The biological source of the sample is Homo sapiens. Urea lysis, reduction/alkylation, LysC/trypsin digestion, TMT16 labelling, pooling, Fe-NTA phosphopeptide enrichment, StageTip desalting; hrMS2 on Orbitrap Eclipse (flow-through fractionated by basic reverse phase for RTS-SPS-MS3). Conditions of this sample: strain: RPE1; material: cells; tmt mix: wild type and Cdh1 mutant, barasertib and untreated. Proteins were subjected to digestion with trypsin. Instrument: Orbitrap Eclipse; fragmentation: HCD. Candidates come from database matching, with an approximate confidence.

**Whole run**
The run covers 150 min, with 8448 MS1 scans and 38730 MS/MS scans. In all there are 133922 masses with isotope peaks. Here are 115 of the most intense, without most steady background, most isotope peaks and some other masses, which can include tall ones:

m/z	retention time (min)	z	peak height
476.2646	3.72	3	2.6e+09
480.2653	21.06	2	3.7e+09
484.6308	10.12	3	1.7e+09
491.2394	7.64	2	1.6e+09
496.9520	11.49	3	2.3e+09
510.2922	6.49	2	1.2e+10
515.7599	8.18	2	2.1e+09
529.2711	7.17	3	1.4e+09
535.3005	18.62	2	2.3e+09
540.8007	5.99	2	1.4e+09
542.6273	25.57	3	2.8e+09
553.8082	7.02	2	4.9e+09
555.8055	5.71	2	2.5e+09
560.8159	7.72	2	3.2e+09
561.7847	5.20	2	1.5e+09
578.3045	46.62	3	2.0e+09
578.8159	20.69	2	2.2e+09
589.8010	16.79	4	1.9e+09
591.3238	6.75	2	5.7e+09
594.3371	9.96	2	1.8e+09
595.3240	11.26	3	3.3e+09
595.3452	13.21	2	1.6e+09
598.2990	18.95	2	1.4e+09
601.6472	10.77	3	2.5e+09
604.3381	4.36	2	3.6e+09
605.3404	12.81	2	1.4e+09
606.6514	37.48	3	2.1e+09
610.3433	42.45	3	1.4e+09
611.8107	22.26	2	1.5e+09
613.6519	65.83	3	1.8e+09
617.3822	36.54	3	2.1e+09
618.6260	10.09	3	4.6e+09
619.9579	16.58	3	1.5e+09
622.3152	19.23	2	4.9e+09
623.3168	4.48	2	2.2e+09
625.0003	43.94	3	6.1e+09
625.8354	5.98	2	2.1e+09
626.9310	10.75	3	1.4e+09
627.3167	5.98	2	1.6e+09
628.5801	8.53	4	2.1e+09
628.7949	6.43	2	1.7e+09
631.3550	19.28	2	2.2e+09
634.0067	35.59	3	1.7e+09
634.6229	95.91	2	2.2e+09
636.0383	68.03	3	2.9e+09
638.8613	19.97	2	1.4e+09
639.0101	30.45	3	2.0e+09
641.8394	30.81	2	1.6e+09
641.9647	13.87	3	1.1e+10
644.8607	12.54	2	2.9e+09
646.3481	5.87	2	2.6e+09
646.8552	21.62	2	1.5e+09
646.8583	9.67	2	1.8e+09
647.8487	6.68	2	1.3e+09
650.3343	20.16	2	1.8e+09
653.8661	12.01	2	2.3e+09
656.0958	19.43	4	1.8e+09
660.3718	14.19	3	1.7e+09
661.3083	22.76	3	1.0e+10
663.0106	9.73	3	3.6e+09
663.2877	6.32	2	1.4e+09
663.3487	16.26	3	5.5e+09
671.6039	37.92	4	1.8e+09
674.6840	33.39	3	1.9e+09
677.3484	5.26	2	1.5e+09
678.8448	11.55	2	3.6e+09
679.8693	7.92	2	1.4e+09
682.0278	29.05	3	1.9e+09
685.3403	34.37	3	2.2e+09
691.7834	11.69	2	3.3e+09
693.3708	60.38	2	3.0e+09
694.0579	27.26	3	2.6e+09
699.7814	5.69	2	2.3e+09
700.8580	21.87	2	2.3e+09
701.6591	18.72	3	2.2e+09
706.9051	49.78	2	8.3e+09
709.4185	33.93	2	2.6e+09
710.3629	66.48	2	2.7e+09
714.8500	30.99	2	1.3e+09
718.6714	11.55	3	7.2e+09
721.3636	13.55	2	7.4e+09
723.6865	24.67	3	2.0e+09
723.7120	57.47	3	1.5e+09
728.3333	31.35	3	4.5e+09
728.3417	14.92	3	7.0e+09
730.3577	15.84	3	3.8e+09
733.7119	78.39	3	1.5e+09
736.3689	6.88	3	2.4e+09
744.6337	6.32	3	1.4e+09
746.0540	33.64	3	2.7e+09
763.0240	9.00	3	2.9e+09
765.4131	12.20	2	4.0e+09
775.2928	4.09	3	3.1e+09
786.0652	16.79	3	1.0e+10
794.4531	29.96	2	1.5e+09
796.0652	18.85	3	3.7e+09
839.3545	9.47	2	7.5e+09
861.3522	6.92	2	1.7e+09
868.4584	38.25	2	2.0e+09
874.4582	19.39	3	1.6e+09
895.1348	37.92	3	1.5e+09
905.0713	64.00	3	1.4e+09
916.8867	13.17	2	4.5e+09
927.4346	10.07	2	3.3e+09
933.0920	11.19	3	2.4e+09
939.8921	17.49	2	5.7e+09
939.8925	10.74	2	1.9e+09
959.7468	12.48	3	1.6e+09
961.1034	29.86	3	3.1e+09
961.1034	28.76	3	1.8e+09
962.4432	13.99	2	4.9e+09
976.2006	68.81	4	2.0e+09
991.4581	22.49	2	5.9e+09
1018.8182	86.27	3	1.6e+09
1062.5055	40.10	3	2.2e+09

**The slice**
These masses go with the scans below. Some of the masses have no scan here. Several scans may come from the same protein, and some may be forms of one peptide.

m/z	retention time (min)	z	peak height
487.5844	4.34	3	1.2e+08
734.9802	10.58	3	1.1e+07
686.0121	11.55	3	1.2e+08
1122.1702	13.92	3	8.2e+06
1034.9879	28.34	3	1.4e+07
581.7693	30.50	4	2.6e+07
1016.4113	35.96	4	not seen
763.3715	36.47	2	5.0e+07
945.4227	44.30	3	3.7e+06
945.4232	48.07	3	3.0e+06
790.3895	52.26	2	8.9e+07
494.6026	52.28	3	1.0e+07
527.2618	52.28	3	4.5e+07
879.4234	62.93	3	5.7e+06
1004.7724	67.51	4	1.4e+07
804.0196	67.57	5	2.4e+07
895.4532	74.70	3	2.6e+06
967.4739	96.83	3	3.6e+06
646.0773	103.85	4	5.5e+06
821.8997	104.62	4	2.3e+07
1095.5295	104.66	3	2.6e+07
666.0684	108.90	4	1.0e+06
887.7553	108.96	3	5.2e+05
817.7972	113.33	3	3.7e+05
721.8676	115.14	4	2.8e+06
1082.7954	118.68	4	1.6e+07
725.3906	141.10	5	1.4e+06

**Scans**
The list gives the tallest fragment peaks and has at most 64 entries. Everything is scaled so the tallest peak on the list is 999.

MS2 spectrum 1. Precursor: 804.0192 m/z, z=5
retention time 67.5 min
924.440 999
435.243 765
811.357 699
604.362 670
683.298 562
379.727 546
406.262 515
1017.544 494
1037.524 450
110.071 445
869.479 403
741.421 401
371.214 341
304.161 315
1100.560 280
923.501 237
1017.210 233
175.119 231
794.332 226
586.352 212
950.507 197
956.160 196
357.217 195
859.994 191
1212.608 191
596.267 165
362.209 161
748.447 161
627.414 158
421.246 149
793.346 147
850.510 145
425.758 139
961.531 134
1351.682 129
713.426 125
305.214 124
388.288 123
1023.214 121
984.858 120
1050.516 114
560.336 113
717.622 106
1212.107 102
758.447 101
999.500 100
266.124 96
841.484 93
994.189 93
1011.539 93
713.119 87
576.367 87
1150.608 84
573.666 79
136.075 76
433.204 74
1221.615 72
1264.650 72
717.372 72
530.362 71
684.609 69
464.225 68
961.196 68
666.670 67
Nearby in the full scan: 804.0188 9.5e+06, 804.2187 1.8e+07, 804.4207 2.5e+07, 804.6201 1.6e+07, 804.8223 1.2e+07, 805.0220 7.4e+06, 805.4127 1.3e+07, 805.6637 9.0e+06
Top candidate: [+304.2071]-TPTHQPPK[+304.2071]PGS[+79.9663]PGRPAC[+57.0215]PLSNLLLQSYEER (confidence 99%)
Peak annotations:
110.071	H immonium
136.075	Y immonium
175.119	y(1)
266.124	internal HQ
304.161	y(2)
305.214	tag ion
362.209	b(4)-18^2
371.214	b(4)^2
406.262	b(1)
433.204	y(3)
435.243	b(5)^2
464.225	internal PTHQ
530.362	internal PK[+304.2071]
576.367	a(3)
586.352	b(3)-18
596.267	y(4)
604.362	b(3)
627.414	internal PPK[+304.2071]
683.298	y(5)
713.426	a(4)
741.421	b(4)
748.447	b(8)^2
793.346	y(6)-18
794.332	y(6)-17
811.357	y(6)
841.484	a(5)
859.994	b(11)-98^2
869.479	b(5)
924.440	y(7)
956.160	b(21)^3
1037.524	y(8)
1100.560	y(19)^2
1150.608	y(9)
1212.107	y(22)-98^2
1212.608	y(22)-98^2 M+1
1264.650	y(10)
1351.682	y(11)

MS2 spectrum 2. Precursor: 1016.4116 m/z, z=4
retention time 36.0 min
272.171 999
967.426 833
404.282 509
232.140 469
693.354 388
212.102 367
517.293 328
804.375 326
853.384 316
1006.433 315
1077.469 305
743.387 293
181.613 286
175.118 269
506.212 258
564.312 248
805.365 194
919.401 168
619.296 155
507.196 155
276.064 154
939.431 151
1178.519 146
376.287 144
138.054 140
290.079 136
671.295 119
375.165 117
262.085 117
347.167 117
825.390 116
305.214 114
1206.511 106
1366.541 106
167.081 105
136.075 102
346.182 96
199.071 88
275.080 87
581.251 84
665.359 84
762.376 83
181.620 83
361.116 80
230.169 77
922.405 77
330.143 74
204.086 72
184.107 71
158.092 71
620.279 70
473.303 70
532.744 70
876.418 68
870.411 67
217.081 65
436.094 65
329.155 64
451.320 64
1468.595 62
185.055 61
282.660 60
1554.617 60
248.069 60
Top candidate: not identified

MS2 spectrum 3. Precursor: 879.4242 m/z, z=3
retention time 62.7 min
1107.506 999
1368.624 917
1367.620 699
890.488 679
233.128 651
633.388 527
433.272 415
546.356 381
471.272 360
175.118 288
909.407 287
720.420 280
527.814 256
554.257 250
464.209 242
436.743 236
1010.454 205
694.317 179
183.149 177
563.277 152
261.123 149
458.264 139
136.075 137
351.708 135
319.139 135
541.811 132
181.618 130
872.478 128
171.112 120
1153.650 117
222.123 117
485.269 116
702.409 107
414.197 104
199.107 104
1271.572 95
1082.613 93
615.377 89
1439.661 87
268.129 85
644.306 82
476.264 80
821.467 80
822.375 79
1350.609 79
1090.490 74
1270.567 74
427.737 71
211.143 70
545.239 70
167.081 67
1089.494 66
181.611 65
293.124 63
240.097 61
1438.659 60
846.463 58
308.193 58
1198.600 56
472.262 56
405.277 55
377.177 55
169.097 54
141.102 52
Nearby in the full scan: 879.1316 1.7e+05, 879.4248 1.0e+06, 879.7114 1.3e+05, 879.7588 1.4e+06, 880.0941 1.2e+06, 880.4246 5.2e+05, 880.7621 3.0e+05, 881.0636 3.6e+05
Top candidate: [+304.2071]-QLSSTS[+79.9663]PLAPYPTSQMVSSDR (confidence 98%)
Peak annotations:
136.075	Y immonium
141.102	internal AP-28
169.097	internal AP
171.112	internal PT-28
175.118	y(1)
183.149	internal PL-28
199.107	internal PT
211.143	internal PL
233.128	internal PY-28
261.123	internal PY
377.177	y(3)
405.277	a(1)
414.197	internal PTSQ
433.272	b(1)
464.209	y(4)
545.239	internal PTSQM
546.356	b(2)
554.257	y(10)^2
563.277	y(5)
615.377	b(3)-18
633.388	b(3)
644.306	internal PTSQMV
694.317	y(6)
702.409	b(4)-18
720.420	b(4)
821.467	b(5)
822.375	y(7)
890.488	b(6)-98
909.407	y(8)
1010.454	y(9)
1089.494	y(10)-18
1090.490	y(10)-17
1107.506	y(10)
1198.600	b(8)
1270.567	y(11)
1271.572	y(11) M+1
1367.620	y(12)
1368.624	y(12) M+1
1438.659	y(13)
1439.661	y(13) M+1

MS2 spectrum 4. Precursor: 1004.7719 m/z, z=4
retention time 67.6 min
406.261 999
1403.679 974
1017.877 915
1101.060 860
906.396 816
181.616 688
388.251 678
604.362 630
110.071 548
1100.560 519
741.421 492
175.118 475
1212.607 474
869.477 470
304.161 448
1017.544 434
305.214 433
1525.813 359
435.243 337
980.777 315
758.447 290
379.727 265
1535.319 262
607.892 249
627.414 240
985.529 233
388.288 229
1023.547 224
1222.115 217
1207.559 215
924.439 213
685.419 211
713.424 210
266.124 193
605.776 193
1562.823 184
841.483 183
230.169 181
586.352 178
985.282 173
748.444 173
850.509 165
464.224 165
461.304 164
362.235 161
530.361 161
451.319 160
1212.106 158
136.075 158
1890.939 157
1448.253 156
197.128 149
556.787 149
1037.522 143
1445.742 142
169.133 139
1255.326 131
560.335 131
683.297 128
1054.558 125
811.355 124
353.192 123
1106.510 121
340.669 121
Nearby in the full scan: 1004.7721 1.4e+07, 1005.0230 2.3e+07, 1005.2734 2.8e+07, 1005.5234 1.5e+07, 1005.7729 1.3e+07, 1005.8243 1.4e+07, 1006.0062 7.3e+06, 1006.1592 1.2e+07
Same neutral mass as scan 1, in a different charge state and at about the same time. Shared peaks include that scan's b(8)^2, y(1), y(2), y(5), y(6), y(7), y(8) and y(19)^2.
Top candidate: [+304.2071]-TPTHQPPK[+304.2071]PGS[+79.9663]PGRPAC[+57.0215]PLSNLLLQSYEER (confidence 90%)
Peak annotations:
110.071	H immonium
136.075	Y immonium
175.118	y(1)
304.161	y(2)
305.214	tag ion
406.261	b(1)
435.243	b(5)^2
464.224	internal PTHQ
586.352	b(3)-18
604.362	b(3)
627.414	internal PPK[+304.2071]
683.297	y(5)
713.424	a(4)
741.421	b(4)
748.444	b(8)^2
811.355	y(6)
841.483	a(5)
869.477	b(5)
924.439	y(7)
1037.522	y(8)
1100.560	y(19)^2
1101.060	y(19)^2 M+1
1212.106	y(22)-98^2

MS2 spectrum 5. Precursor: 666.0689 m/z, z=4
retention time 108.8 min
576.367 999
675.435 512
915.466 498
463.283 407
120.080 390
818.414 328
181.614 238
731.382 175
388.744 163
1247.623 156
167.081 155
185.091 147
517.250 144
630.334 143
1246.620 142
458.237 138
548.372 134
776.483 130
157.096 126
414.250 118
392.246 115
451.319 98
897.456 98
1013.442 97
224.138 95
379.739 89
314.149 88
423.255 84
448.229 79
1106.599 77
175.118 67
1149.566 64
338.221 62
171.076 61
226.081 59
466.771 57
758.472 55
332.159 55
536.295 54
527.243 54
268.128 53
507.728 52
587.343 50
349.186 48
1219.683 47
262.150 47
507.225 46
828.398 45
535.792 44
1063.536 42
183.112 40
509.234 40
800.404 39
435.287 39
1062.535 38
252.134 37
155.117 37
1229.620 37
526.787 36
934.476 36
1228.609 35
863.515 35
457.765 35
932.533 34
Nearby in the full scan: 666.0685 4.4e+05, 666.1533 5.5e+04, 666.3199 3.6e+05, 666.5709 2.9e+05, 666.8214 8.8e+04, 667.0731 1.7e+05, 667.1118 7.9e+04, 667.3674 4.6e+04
Top candidate: [+304.2071]-SALVTSS[+79.9663]SSLPSFPSTLS[+79.9663]WSR (confidence 50%); else [+304.2071]-SALVTS[+79.9663]SSSLPSFPSTLS[+79.9663]WSR (confidence 35%)
Peak annotations for the leading candidate:
120.080	F immonium
157.096	internal PS-28
167.081	internal PS-18
175.118	y(1)
185.091	internal PS
262.150	y(2)
314.149	internal PSF-18
332.159	internal PSF
392.246	b(1)
435.287	a(2)
448.229	y(3)
458.237	y(8)-98^2
463.283	b(2)
507.225	y(8)^2
507.728	y(8)^2 M+1
517.250	y(4)-98
548.372	a(3)
576.367	b(3)
630.334	y(5)-98
675.435	b(4)
731.382	y(6)-98
758.472	b(5)-18
776.483	b(5)
818.414	y(7)-98
863.515	b(6)
915.466	y(8)-98
932.533	b(7)-98
1013.442	y(8)
1062.535	y(9)-98
1063.536	y(9)-98 M+1
1106.599	b(9)-98
1149.566	y(10)-98
1219.683	b(10)-98
1246.620	y(11)-98
1247.623	y(11)-98 M+1

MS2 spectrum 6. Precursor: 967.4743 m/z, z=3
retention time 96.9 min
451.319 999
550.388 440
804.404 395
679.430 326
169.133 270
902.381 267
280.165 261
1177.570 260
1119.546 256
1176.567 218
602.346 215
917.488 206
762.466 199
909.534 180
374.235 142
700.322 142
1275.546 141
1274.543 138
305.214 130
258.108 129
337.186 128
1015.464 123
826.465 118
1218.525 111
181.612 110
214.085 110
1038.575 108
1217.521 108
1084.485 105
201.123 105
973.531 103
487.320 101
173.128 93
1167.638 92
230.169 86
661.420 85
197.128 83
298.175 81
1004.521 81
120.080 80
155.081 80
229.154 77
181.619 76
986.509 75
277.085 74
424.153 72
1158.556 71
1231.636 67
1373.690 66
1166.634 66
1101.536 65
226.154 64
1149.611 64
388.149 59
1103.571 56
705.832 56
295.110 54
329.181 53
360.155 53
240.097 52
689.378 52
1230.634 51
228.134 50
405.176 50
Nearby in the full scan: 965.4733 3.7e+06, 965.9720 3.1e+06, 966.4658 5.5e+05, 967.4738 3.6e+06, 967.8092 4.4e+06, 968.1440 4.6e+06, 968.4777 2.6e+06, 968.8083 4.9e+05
Top candidate: [+304.2071]-S[+79.9663]LDSDLSDGPVTVQEFM[+15.9949]EVK[+304.2071] (confidence 99%)
Peak annotations:
120.080	F immonium
155.081	internal GP
169.133	internal PV-28
173.128	internal LS-28
197.128	internal PV
201.123	internal LS
228.134	internal VQ
240.097	internal QE-18
258.108	internal QE
277.085	internal M[+15.9949]E
280.165	internal PVT-18
295.110	internal FM[+15.9949]
298.175	internal PVT
305.214	tag ion
329.181	internal TVQ
405.176	internal QEF
424.153	internal EFM[+15.9949]
451.319	y(1)
487.320	b(2)-98
550.388	y(2)
602.346	b(3)-98
661.420	y(3)-18
679.430	y(3)
689.378	b(4)-98
700.322	b(3)
762.466	y(4)-64
804.404	b(5)-98
826.465	y(4)
902.381	b(5)
909.534	y(5)-64
917.488	b(6)-98
973.531	y(5)
1004.521	b(7)-98
1015.464	b(6)
1038.575	y(6)-64
1084.485	b(7)-18
1119.546	b(8)-98
1158.556	y(18)^2
1166.634	y(7)-64
1167.638	y(7)-64 M+1
1176.567	b(9)-98
1177.570	b(9)-98 M+1
1217.521	b(8)
1218.525	b(8) M+1
1230.634	y(7)
1231.636	y(7) M+1
1274.543	b(9)
1275.546	b(9) M+1

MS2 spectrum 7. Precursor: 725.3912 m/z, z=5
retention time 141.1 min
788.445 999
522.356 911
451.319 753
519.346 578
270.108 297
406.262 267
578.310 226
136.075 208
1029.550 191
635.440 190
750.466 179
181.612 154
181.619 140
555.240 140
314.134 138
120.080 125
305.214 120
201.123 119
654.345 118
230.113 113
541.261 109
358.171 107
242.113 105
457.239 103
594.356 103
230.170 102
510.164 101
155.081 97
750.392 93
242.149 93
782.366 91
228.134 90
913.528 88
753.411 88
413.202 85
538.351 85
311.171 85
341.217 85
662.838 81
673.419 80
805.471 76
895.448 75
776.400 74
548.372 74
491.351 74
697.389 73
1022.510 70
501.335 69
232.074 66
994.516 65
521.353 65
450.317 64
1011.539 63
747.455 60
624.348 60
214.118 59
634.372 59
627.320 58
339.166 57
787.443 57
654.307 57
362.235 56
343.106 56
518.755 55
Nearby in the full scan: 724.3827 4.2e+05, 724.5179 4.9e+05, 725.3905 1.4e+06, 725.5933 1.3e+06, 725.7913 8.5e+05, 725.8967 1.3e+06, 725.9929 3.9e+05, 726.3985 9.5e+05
Top candidate: [+304.2071]-TLPGDPGSPTDVQLVTQQVIQC[+57.0215]AYDIAK[+304.2071] (confidence 90%)
Peak annotations:
136.075	Y immonium
155.081	internal PG
201.123	internal VT
228.134	internal VQ
230.113	internal TQ
232.074	internal C[+57.0215]A
242.113	internal PGS
242.149	internal QL
270.108	internal PGD
305.214	tag ion
314.134	internal PTD
339.166	internal PGSP
341.217	internal VQL
358.171	internal TQQ
406.262	b(1)
413.202	internal PTDV
451.319	y(1)
457.239	internal VTQQ
491.351	a(2)
501.335	b(2)-18
510.164	internal C[+57.0215]AYD
519.346	b(2)
522.356	y(2)
541.261	internal PTDVQ
555.240	internal PGSPTD
635.440	y(3)
654.345	internal PTDVQL
673.419	b(4)
750.466	y(4)
788.445	b(5)
913.528	y(5)
1011.539	b(8)-18
1029.550	b(8)

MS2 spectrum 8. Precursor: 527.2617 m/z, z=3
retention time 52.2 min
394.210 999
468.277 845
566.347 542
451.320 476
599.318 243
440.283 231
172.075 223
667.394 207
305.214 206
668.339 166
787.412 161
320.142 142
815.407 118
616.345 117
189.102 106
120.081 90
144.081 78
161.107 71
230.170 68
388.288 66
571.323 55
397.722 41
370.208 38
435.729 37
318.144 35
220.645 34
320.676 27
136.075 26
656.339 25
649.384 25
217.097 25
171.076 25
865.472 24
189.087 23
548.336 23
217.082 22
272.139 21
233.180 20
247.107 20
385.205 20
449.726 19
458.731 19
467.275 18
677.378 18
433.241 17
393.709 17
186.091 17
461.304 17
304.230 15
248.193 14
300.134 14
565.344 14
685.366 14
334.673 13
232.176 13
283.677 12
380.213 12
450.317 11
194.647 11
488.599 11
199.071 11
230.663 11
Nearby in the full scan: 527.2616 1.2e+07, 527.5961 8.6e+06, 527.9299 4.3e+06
Top candidate: [+304.2071]-YMS[+79.9663]FTDK[+304.2071] (confidence 99%)
Peak annotations:
120.081	F immonium
136.075	Y immonium
189.087	internal TD-28
199.071	internal TD-18
217.082	internal TD
283.677	y(2)^2
305.214	tag ion
440.283	a(1)
451.320	y(1)
468.277	b(1)
548.336	y(2)-18
566.347	y(2)
571.323	a(2)
599.318	b(2)
649.384	y(3)-18
667.394	y(3)
668.339	b(3)-98
815.407	b(4)-98

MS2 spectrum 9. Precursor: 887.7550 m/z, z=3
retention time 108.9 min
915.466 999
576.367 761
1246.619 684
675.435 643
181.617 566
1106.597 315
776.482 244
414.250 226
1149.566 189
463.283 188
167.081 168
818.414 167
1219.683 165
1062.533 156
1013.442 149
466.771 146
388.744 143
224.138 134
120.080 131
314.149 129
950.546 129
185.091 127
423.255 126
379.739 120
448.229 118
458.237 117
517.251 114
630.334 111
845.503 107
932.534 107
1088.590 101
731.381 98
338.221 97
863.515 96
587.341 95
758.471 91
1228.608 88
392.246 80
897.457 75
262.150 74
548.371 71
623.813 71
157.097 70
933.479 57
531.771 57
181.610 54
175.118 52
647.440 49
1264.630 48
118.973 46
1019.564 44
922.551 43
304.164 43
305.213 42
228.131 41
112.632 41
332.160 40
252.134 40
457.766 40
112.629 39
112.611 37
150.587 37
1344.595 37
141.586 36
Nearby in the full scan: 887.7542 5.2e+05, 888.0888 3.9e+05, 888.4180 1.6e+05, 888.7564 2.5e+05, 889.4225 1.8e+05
Top candidate: [+304.2071]-SALVTSSSS[+79.9663]LPSFPSTLS[+79.9663]WSR (confidence 40%); else [+304.2071]-SALVTSSS[+79.9663]SLPSFPSTLS[+79.9663]WSR (confidence 35%); else [+304.2071]-SALVTSS[+79.9663]SSLPSFPSTLS[+79.9663]WSR (confidence 15%); else [+304.2071]-SALVTS[+79.9663]SSSLPSFPSTLS[+79.9663]WSR (confidence 5%)
Peak annotations for the leading candidate:
120.080	F immonium
157.097	internal PS-28
167.081	internal PS-18
175.118	y(1)
185.091	internal PS
262.150	y(2)
305.213	tag ion
314.149	internal PSF-18
332.160	internal PSF
392.246	b(1)
448.229	y(3)
458.237	y(8)-98^2
463.283	b(2)
517.251	y(4)-98
531.771	y(9)-98^2
548.371	a(3)
576.367	b(3)
623.813	y(11)-98^2
630.334	y(5)-98
647.440	a(4)
675.435	b(4)
731.381	y(6)-98
758.471	b(5)-18
776.482	b(5)
818.414	y(7)-98
845.503	b(6)-18
863.515	b(6)
915.466	y(8)-98
922.551	a(7)
932.534	b(7)-18
950.546	b(7)
1013.442	y(8)
1019.564	b(8)-18
1062.533	y(9)-98
1106.597	b(9)-98
1149.566	y(10)-98
1219.683	b(10)-98
1246.619	y(11)-98
1344.595	y(11)

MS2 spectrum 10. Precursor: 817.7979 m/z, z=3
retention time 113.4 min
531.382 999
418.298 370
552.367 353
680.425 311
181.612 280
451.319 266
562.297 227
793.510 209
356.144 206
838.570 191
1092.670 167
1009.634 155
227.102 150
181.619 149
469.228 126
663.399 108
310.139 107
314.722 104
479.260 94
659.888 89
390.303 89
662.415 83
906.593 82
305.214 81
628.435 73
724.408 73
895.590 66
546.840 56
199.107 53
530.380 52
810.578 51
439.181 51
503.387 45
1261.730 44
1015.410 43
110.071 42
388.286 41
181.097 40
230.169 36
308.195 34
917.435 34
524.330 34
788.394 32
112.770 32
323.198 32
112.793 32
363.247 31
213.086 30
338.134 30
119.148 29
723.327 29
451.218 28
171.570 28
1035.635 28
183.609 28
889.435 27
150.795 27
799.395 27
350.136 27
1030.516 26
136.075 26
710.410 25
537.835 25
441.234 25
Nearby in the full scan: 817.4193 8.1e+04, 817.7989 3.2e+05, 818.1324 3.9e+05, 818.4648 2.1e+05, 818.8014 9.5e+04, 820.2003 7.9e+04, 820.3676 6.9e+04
Top candidate: [+304.2071]-LLPPLGNT[+79.9663]PEELIQTK[+304.2071] (confidence 99%)
Peak annotations:
199.107	internal PE-28
227.102	internal PE
305.214	tag ion
308.195	internal LPP
338.134	internal PEE-18
356.144	internal PEE
390.303	a(1)
418.298	b(1)
451.319	y(1)
469.228	internal PEEL
479.260	internal PPLGN
503.387	a(2)
531.382	b(2)
552.367	y(2)
628.435	b(3)
662.415	y(3)-18
663.399	y(3)-17
680.425	y(3)
793.510	y(4)
810.578	a(5)
838.570	b(5)
895.590	b(6)
906.593	y(5)
1009.634	b(7)
1035.635	y(6)
1092.670	b(8)-98
1261.730	y(8)

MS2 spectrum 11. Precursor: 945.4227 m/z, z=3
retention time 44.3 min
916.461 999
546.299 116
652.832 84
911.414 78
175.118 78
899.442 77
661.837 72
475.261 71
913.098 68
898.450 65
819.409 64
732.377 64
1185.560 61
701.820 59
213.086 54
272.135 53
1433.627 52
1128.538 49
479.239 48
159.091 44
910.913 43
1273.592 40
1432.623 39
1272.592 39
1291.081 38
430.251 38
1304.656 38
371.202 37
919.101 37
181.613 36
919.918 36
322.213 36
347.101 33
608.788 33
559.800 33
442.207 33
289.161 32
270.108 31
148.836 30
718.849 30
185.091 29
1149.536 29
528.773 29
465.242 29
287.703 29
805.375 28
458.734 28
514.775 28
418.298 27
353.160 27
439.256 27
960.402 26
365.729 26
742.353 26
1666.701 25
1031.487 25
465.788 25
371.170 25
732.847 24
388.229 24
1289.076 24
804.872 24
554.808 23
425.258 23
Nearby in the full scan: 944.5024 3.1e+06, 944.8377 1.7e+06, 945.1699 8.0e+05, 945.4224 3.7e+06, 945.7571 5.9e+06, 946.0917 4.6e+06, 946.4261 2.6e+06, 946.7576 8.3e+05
Top candidate: [+304.2071]-LRS[+79.9663]SEVC[+57.0215]ADC[+57.0215]SGPDPSWASVNR (confidence 65%); else [+304.2071]-LRSS[+79.9663]EVC[+57.0215]ADC[+57.0215]SGPDPSWASVNR (confidence 30%)
Peak annotations for the leading candidate:
159.091	W immonium
175.118	y(1)
185.091	internal PS
213.086	internal PD
270.108	internal GPD
272.135	y(2)-17
287.703	b(2)^2
289.161	y(2)
322.213	b(3)-98^2
347.101	internal C[+57.0215]AD
353.160	internal PSW-18
365.729	b(4)-98^2
371.170	internal PSW
371.202	b(3)^2
388.229	y(3)
418.298	b(1)
430.251	b(5)-98^2
442.207	internal PSWA
458.734	y(8)^2
475.261	y(4)
479.239	b(5)^2
528.773	b(6)^2
546.299	y(5)
559.800	b(7)-98^2
608.788	b(7)^2
652.832	b(9)-98^2
701.820	b(9)^2
732.377	y(6)
732.847	b(10)-98^2
804.872	b(12)-98^2
805.375	b(12)-98^2 M+1
819.409	y(7)
898.450	y(8)-18
899.442	y(8)-17
910.913	b(14)-98^2
911.414	b(14)-98^2 M+1
916.461	y(8)
1031.487	y(9)
1128.538	y(10)
1185.560	y(11)
1272.592	y(12)
1273.592	y(12) M+1
1304.656	b(9)-98
1432.623	y(13)
1433.627	y(13) M+1

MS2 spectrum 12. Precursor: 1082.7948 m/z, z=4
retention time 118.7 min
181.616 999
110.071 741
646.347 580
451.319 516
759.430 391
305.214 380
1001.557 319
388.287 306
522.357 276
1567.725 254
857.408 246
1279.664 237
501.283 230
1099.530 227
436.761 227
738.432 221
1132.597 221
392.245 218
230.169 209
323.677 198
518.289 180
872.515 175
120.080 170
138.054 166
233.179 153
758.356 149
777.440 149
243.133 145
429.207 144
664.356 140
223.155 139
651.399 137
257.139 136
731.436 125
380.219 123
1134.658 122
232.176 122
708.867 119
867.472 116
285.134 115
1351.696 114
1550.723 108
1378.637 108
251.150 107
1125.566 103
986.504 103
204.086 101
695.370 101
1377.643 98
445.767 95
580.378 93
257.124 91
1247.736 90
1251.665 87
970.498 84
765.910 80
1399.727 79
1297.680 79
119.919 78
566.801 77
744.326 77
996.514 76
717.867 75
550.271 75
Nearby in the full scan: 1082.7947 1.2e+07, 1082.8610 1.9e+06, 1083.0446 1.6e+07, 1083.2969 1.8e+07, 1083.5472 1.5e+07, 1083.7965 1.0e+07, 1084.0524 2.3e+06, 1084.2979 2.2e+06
Top candidate: [+304.2071]-SGS[+79.9663]QLLEMFHIGQQQIFK[+304.2071]PTEDEEESEAK[+304.2071] (confidence 85%); else [+304.2071]-S[+79.9663]GSQLLEMFHIGQQQIFK[+304.2071]PTEDEEESEAK[+304.2071] (confidence 15%)
Peak annotations for the leading candidate:
110.071	H immonium
120.080	F immonium
223.155	internal HI-28
243.133	internal LE
251.150	internal HI
257.124	internal QQ
257.139	internal FH-28
285.134	internal FH
305.214	tag ion
392.245	b(1)
451.319	y(1)
518.289	b(3)-98
522.357	y(2)
580.378	internal FK[+304.2071]
646.347	b(4)-98
651.399	y(3)
708.867	b(10)-98^2
738.432	y(4)
744.326	b(4)
759.430	b(5)-98
857.408	b(5)
867.472	y(5)
872.515	b(6)-98
970.498	b(6)
996.514	y(6)
1001.557	b(7)-98
1099.530	b(7)
1125.566	y(7)
1132.597	b(8)-98
1279.664	b(9)-98
1377.643	b(9)
1378.637	b(9) M+1
1567.725	y(11)

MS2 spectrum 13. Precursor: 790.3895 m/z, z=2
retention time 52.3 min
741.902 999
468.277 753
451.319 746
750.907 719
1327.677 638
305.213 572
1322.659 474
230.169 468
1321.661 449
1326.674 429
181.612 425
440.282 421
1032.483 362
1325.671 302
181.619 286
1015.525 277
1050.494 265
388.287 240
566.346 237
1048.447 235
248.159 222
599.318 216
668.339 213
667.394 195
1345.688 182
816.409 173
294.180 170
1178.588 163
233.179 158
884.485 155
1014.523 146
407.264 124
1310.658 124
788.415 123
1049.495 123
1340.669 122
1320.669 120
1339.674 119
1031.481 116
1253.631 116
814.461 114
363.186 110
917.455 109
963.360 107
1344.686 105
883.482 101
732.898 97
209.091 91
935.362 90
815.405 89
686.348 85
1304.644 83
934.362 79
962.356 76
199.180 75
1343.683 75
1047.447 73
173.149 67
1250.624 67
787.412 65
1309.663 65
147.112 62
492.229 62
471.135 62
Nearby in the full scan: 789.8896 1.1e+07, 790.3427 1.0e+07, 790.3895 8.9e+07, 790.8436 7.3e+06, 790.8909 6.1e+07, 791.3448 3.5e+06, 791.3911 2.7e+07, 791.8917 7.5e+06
The same neutral mass as scan 8, in a different charge state and at about the same time. Shared peaks include that scan's b(1), b(2), y(1), y(2) and y(3).
Top candidate: [+304.2071]-YMS[+79.9663]FTDK[+304.2071] (confidence 99%)
Peak annotations:
305.213	tag ion
440.282	a(1)
451.319	y(1)
468.277	b(1)
566.346	y(2)
599.318	b(2)
667.394	y(3)
668.339	b(3)-98
814.461	y(4)
815.405	b(4)-98
883.482	y(5)-98
1014.523	y(6)-98
1031.481	b(6)-98

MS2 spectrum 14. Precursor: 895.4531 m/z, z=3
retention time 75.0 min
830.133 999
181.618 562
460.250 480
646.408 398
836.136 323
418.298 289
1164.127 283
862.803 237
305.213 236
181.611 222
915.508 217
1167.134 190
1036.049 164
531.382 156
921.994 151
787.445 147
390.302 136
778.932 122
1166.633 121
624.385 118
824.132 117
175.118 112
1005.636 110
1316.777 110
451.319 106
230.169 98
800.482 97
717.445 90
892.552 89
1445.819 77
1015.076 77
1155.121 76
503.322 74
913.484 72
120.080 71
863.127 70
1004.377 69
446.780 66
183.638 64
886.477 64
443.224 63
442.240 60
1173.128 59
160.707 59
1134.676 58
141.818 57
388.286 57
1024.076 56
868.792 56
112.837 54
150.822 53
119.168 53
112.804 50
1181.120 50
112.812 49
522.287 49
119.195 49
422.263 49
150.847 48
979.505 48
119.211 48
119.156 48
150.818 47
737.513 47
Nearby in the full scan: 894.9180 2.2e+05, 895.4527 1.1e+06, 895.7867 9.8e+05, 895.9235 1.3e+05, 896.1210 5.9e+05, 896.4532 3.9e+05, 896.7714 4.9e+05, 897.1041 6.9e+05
Top candidate: [+304.2071]-ILDAT[+79.9663]DQES[+79.9663]LELK[+304.2071]PTSR (confidence 99%)
Peak annotations:
175.118	y(1)
305.213	tag ion
390.302	a(1)
418.298	b(1)
442.240	y(4)-18
443.224	y(4)-17
446.780	y(5)^2
460.250	y(4)
503.322	y(6)^2
531.382	b(2)
624.385	y(8)^2
646.408	b(3)
717.445	b(4)
787.445	y(11)-98^2
800.482	b(5)-98
892.552	y(5)
915.508	b(6)-98
1005.636	y(6)
1134.676	y(7)
1316.777	y(9)-98
1445.819	y(10)-98

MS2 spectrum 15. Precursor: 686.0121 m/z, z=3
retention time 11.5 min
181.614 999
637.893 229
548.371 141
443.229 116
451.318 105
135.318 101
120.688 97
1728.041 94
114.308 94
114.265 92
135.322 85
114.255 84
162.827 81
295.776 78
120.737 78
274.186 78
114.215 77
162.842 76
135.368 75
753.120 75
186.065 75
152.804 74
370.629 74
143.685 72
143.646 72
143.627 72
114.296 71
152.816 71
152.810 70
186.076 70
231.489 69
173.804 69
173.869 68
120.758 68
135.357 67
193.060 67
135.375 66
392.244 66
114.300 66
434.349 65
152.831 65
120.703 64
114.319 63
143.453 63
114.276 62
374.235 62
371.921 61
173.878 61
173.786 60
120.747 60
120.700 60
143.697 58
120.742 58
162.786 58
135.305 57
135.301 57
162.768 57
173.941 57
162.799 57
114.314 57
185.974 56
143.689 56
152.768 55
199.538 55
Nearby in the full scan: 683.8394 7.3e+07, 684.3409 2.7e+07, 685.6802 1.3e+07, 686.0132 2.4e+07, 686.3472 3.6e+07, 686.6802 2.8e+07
Top candidate: no confident match

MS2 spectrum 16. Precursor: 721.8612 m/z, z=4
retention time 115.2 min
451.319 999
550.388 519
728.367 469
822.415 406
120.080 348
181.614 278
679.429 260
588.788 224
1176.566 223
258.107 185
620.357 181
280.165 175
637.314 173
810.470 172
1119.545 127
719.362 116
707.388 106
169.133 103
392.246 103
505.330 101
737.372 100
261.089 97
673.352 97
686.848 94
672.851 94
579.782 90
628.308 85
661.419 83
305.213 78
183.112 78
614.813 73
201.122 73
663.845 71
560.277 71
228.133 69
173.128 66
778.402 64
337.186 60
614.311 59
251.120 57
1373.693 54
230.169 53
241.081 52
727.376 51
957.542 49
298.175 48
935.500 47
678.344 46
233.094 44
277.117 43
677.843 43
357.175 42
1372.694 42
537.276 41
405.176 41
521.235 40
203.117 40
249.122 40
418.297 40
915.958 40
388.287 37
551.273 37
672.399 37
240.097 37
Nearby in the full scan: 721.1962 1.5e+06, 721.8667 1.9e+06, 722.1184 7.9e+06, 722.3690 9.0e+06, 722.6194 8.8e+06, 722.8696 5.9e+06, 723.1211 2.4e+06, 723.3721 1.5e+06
Relative to scan 6, the neutral mass is about 15.99 Da lighter. The peaks in common include that scan's y(1), y(2) and y(3). Shifted by that mass: scan 6's y(4) to 810.470, y(5) to 957.542.
Top candidate: [+304.2071]-SLDSDLS[+79.9663]DGPVTVQEFMEVK[+304.2071] (confidence 99%)
Peak annotations:
120.080	F immonium
173.128	internal VT-28
183.112	internal VT-18
201.122	internal VT
228.133	internal VQ
233.094	internal ME-28
240.097	internal QE-18
249.122	internal EF-28
258.107	internal QE
261.089	internal ME
277.117	internal EF
280.165	internal PVT-18
298.175	internal PVT
305.213	tag ion
357.175	internal VQE
392.246	b(1)
405.176	internal QEF
451.319	y(1)
505.330	b(2)
550.388	y(2)
620.357	b(3)
661.419	y(3)-18
679.429	y(3)
707.388	b(4)
810.470	y(4)
822.415	b(5)
935.500	b(6)
957.542	y(5)
1119.545	b(8)-98
1176.566	b(9)-98
1372.694	b(11)-98
1373.693	b(11)-98 M+1

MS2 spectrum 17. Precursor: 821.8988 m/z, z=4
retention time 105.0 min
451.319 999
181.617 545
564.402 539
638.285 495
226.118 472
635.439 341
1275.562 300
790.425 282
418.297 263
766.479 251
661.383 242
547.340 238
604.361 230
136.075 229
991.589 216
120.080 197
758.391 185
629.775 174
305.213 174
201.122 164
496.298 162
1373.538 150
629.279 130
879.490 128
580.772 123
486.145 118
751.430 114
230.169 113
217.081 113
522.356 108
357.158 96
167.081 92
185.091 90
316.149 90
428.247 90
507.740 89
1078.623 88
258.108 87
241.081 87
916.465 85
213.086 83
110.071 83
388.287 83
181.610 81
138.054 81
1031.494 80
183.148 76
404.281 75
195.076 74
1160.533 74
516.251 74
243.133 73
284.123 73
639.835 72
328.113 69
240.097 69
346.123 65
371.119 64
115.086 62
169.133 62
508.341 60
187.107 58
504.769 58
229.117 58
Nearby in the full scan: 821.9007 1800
Top candidate: [+304.2071]-LENEGS[+79.9663]DEDIETDVLYSPQMALK[+304.2071] (confidence 99%)
Peak annotations:
136.075	Y immonium
167.081	internal SP-18
185.091	internal SP
201.122	internal DI-28
217.081	internal TD
226.118	internal PQ
229.117	internal DI
243.133	internal IE
305.213	tag ion
316.149	internal TDV
328.113	internal ETD-18
346.123	internal ETD
357.158	internal PQM
418.297	b(1)
451.319	y(1)
496.298	y(6)^2
547.340	b(2)
564.402	y(2)
635.439	y(3)
661.383	b(3)
766.479	y(4)
790.425	b(4)
916.465	b(6)-98
991.589	y(6)
1031.494	b(7)-98
1078.623	y(7)
1160.533	b(8)-98
1275.562	b(9)-98
1373.538	b(9)

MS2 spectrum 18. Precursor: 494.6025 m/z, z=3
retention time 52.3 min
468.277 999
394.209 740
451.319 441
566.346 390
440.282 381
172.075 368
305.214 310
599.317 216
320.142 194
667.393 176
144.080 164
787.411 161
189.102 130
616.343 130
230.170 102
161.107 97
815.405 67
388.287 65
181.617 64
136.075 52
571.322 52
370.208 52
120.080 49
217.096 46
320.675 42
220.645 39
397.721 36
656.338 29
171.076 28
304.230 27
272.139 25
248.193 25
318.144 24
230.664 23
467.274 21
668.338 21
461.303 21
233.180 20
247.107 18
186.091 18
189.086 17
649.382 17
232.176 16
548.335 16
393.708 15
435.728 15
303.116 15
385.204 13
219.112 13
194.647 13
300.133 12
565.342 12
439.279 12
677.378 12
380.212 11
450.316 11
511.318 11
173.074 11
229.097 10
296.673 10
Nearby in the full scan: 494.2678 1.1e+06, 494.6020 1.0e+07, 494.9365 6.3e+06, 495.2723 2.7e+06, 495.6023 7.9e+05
Compared with scan 8, the neutral mass is about 97.98 Da lighter. The peaks in common include scan 8's b(1), b(2), y(1), y(2) and y(3).
Top candidate: [+304.2071]-YMS[-18.0106]FTDK[+304.2071] (confidence 90%)
Peak annotations:
120.080	F immonium
136.075	Y immonium
189.102	internal S[-18.0106]F-28
217.096	internal S[-18.0106]F
300.133	internal S[-18.0106]FT-18
305.214	tag ion
318.144	internal S[-18.0106]FT
440.282	a(1)
451.319	y(1)
468.277	b(1)
548.335	y(2)-18
566.346	y(2)
571.322	a(2)
599.317	b(2)
649.382	y(3)-18
667.393	y(3)
668.338	b(3)
787.411	a(4)
815.405	b(4)

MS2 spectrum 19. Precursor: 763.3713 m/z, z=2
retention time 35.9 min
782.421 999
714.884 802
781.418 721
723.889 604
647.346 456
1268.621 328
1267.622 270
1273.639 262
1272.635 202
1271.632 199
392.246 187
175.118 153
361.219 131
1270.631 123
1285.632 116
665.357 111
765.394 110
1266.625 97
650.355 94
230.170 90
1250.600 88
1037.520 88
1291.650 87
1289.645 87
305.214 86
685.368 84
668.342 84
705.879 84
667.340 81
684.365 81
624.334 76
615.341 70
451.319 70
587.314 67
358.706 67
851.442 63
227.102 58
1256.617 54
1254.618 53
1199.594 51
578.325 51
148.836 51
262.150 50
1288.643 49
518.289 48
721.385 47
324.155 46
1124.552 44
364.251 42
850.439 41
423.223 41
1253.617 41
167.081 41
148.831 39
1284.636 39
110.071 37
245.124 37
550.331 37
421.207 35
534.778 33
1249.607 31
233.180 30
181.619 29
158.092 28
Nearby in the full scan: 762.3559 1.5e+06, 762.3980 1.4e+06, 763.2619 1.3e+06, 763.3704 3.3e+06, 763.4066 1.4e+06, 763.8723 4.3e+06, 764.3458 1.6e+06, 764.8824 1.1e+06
Top candidate: [+304.2071]-SWS[+79.9663]PPPEVSR (confidence 99%)
Peak annotations:
158.092	y(1)-17
175.118	y(1)
245.124	y(2)-17
262.150	y(2)
305.214	tag ion
324.155	internal PPE
361.219	y(3)
364.251	a(1)
392.246	b(1)
421.207	internal PPPE
423.223	internal PPEV
550.331	a(2)
578.325	b(2)
587.314	y(5)
647.346	b(3)-98
667.340	y(6)-17
684.365	y(6)
781.418	y(7)
850.439	y(8)-98

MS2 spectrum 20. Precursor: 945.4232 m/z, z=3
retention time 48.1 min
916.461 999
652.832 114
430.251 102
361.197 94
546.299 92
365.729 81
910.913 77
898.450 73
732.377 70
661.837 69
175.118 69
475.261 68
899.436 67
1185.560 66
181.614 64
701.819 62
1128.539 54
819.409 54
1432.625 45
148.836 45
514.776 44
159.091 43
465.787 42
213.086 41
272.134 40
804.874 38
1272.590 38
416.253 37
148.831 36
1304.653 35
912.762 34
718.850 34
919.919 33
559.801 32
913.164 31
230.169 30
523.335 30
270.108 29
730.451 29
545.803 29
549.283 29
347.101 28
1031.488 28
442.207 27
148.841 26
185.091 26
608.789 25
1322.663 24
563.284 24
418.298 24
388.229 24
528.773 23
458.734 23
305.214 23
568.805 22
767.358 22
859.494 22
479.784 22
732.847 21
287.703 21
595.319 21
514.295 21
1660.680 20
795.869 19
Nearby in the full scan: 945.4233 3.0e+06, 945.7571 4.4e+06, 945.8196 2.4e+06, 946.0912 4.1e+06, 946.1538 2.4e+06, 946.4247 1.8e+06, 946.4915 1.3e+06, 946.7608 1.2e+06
Top candidate: [+304.2071]-LRSS[+79.9663]EVC[+57.0215]ADC[+57.0215]SGPDPSWASVNR (confidence 60%); else [+304.2071]-LRS[+79.9663]SEVC[+57.0215]ADC[+57.0215]SGPDPSWASVNR (confidence 40%)
Peak annotations for the leading candidate:
159.091	W immonium
175.118	y(1)
185.091	internal PS
213.086	internal PD
270.108	internal GPD
272.134	y(2)-17
287.703	b(2)^2
305.214	tag ion
347.101	internal C[+57.0215]AD
365.729	b(4)-98^2
388.229	y(3)
418.298	b(1)
430.251	b(5)-98^2
442.207	internal PSWA
458.734	y(8)^2
475.261	y(4)
479.784	b(6)-98^2
528.773	b(6)^2
546.299	y(5)
559.801	b(7)-98^2
595.319	b(8)-98^2
608.789	b(7)^2
652.832	b(9)-98^2
701.819	b(9)^2
730.451	b(4)-98
732.377	y(6)
732.847	b(10)-98^2
804.874	b(12)-98^2
819.409	y(7)
859.494	b(5)-98
898.450	y(8)-18
899.436	y(8)-17
910.913	b(14)-98^2
912.762	prec-98^3
916.461	y(8)
1031.488	y(9)
1128.539	y(10)
1185.560	y(11)
1272.590	y(12)
1304.653	b(9)-98
1432.625	y(13)

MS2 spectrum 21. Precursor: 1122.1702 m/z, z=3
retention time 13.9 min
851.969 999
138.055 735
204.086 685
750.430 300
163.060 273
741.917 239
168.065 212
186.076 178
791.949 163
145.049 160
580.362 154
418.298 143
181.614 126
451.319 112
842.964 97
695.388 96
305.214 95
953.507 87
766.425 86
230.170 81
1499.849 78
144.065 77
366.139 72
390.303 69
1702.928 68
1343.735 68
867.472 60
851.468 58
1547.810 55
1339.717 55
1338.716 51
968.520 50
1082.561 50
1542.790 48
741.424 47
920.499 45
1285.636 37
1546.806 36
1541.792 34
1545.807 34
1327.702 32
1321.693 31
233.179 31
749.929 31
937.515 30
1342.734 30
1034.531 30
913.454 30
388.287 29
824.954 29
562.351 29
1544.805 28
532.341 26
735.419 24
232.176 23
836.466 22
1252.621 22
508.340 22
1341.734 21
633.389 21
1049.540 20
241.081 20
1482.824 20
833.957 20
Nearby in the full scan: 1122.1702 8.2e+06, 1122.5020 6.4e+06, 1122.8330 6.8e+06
Top candidate: [+304.2071]-IN[+1864.6342]TTADEK[+304.2071] (confidence 90%)
Peak annotations:
138.055	HexNAc fragment
144.065	HexNAc fragment
168.065	HexNAc-2H2O
186.076	HexNAc-H2O
204.086	HexNAc
305.214	tag ion
366.139	HexHexNAc
390.303	a(1)
418.298	b(1)
451.319	y(1)
532.341	b(2)
562.351	y(2)-18
580.362	y(2)
633.389	b(3)
695.388	y(3)
750.430	Y0^2
766.425	y(4)
851.969	Y1^2
867.472	y(5)
920.499	b(6)
953.507	Y2^2
968.520	y(6)
1034.531	Y3^2
1049.540	b(7)
1082.561	y(7)
1499.849	Y0
1702.928	Y1

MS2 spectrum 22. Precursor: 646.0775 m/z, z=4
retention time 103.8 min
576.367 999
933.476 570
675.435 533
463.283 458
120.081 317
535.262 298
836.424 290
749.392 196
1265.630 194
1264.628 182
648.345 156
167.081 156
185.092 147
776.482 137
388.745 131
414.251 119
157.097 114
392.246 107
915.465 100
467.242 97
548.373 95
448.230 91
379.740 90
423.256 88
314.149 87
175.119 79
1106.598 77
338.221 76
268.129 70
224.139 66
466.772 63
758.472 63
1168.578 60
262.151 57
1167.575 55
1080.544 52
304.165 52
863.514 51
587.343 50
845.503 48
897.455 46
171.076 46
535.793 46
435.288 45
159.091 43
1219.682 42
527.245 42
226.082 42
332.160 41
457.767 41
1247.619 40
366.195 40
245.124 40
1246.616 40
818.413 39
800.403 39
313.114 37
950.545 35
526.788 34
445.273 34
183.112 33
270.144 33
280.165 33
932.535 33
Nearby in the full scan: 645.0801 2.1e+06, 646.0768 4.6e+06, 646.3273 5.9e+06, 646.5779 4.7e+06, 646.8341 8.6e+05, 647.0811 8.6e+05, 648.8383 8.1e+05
Top candidate: [+304.2071]-SALVTSSS[+79.9663]SLPSFPSTLSWSR (confidence 35%); else [+304.2071]-SALVTSSSS[+79.9663]LPSFPSTLSWSR (confidence 30%); else [+304.2071]-SALVTSS[+79.9663]SSLPSFPSTLSWSR (confidence 20%); else [+304.2071]-SALVTS[+79.9663]SSSLPSFPSTLSWSR (confidence 5%)
Peak annotations for the leading candidate:
120.081	F immonium
157.097	internal PS-28
159.091	W immonium
167.081	internal PS-18
175.119	y(1)
185.092	internal PS
245.124	y(2)-17
262.151	y(2)
314.149	internal PSF-18
332.160	internal PSF
366.195	y(6)-18^2
392.246	b(1)
435.288	a(2)
445.273	b(2)-18
448.230	y(3)
463.283	b(2)
467.242	y(8)^2
535.262	y(4)
548.373	a(3)
576.367	b(3)
648.345	y(5)
675.435	b(4)
749.392	y(6)
758.472	b(5)-18
776.482	b(5)
818.413	y(7)-18
836.424	y(7)
845.503	b(6)-18
863.514	b(6)
915.465	y(8)-18
932.535	b(7)-18
933.476	y(8)
950.545	b(7)
1080.544	y(9)
1106.598	b(9)-98
1167.575	y(10)
1168.578	y(10) M+1
1219.682	b(10)-98
1246.616	y(11)-18
1247.619	y(11)-18 M+1
1264.628	y(11)
1265.630	y(11) M+1

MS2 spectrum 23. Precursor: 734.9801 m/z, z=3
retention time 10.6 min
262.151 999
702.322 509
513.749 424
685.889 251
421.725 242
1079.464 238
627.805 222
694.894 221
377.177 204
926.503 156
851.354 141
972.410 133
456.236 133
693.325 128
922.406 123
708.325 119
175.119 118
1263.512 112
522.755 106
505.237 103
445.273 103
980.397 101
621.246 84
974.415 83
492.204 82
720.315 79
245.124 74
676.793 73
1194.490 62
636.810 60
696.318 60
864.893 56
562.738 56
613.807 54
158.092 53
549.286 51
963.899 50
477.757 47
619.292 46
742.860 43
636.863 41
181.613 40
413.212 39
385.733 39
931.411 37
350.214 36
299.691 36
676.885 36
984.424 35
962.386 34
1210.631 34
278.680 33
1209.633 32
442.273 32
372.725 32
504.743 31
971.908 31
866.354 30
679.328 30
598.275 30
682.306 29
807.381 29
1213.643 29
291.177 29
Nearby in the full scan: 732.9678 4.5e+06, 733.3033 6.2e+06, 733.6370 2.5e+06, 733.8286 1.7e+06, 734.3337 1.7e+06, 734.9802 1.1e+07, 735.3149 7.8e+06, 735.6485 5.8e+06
Top candidate: [+304.2071]-HREDS[+79.9663]DVEMVEDDSR (confidence 99%)
Peak annotations:
158.092	y(1)-17
175.119	y(1)
245.124	y(2)-17
262.151	y(2)
291.177	b(2)-17^2
299.691	b(2)^2
377.177	y(3)
413.212	b(4)-17^2
421.725	b(4)^2
442.273	b(1)
456.236	b(5)-98^2
492.204	y(4)
513.749	b(6)-98^2
562.738	b(6)^2
621.246	y(5)
627.805	b(8)-98^2
676.793	b(8)^2
693.325	b(9)-98^2
702.322	prec-98^3
720.315	y(6)
742.860	b(10)-98^2
807.381	b(11)-98^2
851.354	y(7)
864.893	b(12)-98^2
922.406	b(13)-98^2
962.386	y(8)-18
980.397	y(8)
1079.464	y(9)
1194.490	y(10)
1263.512	y(11)-98

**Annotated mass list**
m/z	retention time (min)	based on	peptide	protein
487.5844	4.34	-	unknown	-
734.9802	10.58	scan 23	[+304.2071]-HREDS[+79.9663]DVEMVEDDSR	MLH1 (or a close relative)
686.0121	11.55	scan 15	unknown	-
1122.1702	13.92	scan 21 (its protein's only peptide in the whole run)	[+304.2071]-IN[+1864.6342]TTADEK[+304.2071]	ADAM10 (rests on one peptide)
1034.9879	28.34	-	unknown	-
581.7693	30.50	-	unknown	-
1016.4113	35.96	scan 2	unknown	-
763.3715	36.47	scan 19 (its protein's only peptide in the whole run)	[+304.2071]-SWS[+79.9663]PPPEVSR	ACSS2 (rests on one peptide)
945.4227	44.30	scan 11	[+304.2071]-LRS[+79.9663]SEVC[+57.0215]ADC[+57.0215]SGPDPSWASVNR (site uncertain)	GIT2
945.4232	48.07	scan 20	[+304.2071]-LRSS[+79.9663]EVC[+57.0215]ADC[+57.0215]SGPDPSWASVNR (site uncertain)	GIT2
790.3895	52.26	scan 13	[+304.2071]-YMS[+79.9663]FTDK[+304.2071]	PAK1
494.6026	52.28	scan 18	[+304.2071]-YMS[-18.0106]FTDK[+304.2071]	PAK1
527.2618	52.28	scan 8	[+304.2071]-YMS[+79.9663]FTDK[+304.2071]	PAK1
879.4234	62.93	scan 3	[+304.2071]-QLSSTS[+79.9663]PLAPYPTSQMVSSDR	CRTC3
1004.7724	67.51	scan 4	[+304.2071]-TPTHQPPK[+304.2071]PGS[+79.9663]PGRPAC[+57.0215]PLSNLLLQSYEER	CCDC97
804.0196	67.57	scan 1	[+304.2071]-TPTHQPPK[+304.2071]PGS[+79.9663]PGRPAC[+57.0215]PLSNLLLQSYEER	CCDC97
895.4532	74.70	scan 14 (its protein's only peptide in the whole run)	[+304.2071]-ILDAT[+79.9663]DQES[+79.9663]LELK[+304.2071]PTSR	KIAA0319L (rests on one peptide)
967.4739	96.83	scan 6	[+304.2071]-S[+79.9663]LDSDLSDGPVTVQEFM[+15.9949]EVK[+304.2071]	GIT2
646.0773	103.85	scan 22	[+304.2071]-SALVTSSS[+79.9663]SLPSFPSTLSWSR (site uncertain)	GIT2
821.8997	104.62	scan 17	[+304.2071]-LENEGS[+79.9663]DEDIETDVLYSPQMALK[+304.2071]	OGA
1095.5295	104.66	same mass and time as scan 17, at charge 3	[+304.2071]-LENEGS[+79.9663]DEDIETDVLYSPQMALK[+304.2071]	OGA
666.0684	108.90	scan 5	[+304.2071]-SALVTSS[+79.9663]SSLPSFPSTLS[+79.9663]WSR (site uncertain)	GIT2
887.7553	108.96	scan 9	[+304.2071]-SALVTSSSS[+79.9663]LPSFPSTLS[+79.9663]WSR (site uncertain)	GIT2
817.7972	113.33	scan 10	[+304.2071]-LLPPLGNT[+79.9663]PEELIQTK[+304.2071]	GPR176
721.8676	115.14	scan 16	[+304.2071]-SLDSDLS[+79.9663]DGPVTVQEFMEVK[+304.2071]	GIT2
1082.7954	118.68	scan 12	[+304.2071]-SGS[+79.9663]QLLEMFHIGQQQIFK[+304.2071]PTEDEEESEAK[+304.2071] (site uncertain)	GPR176
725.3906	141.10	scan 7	[+304.2071]-TLPGDPGSPTDVQLVTQQVIQC[+57.0215]AYDIAK[+304.2071]	GIT2

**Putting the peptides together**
- Scans 5, 6, 7, 9, 11, 16, 20 and 22: 4 peptides of ARF GTPase-activating protein GIT2 (GIT2, Q14161). These scans cover residues 5-26, 415-434, 551-571 and 717-744 of its 759 residues.
- Scans 10 and 12: 2 peptides of G-protein coupled receptor 176 (GPR176, Q14439). These scans cover residues 365-393 and 475-490 of its 515 residues.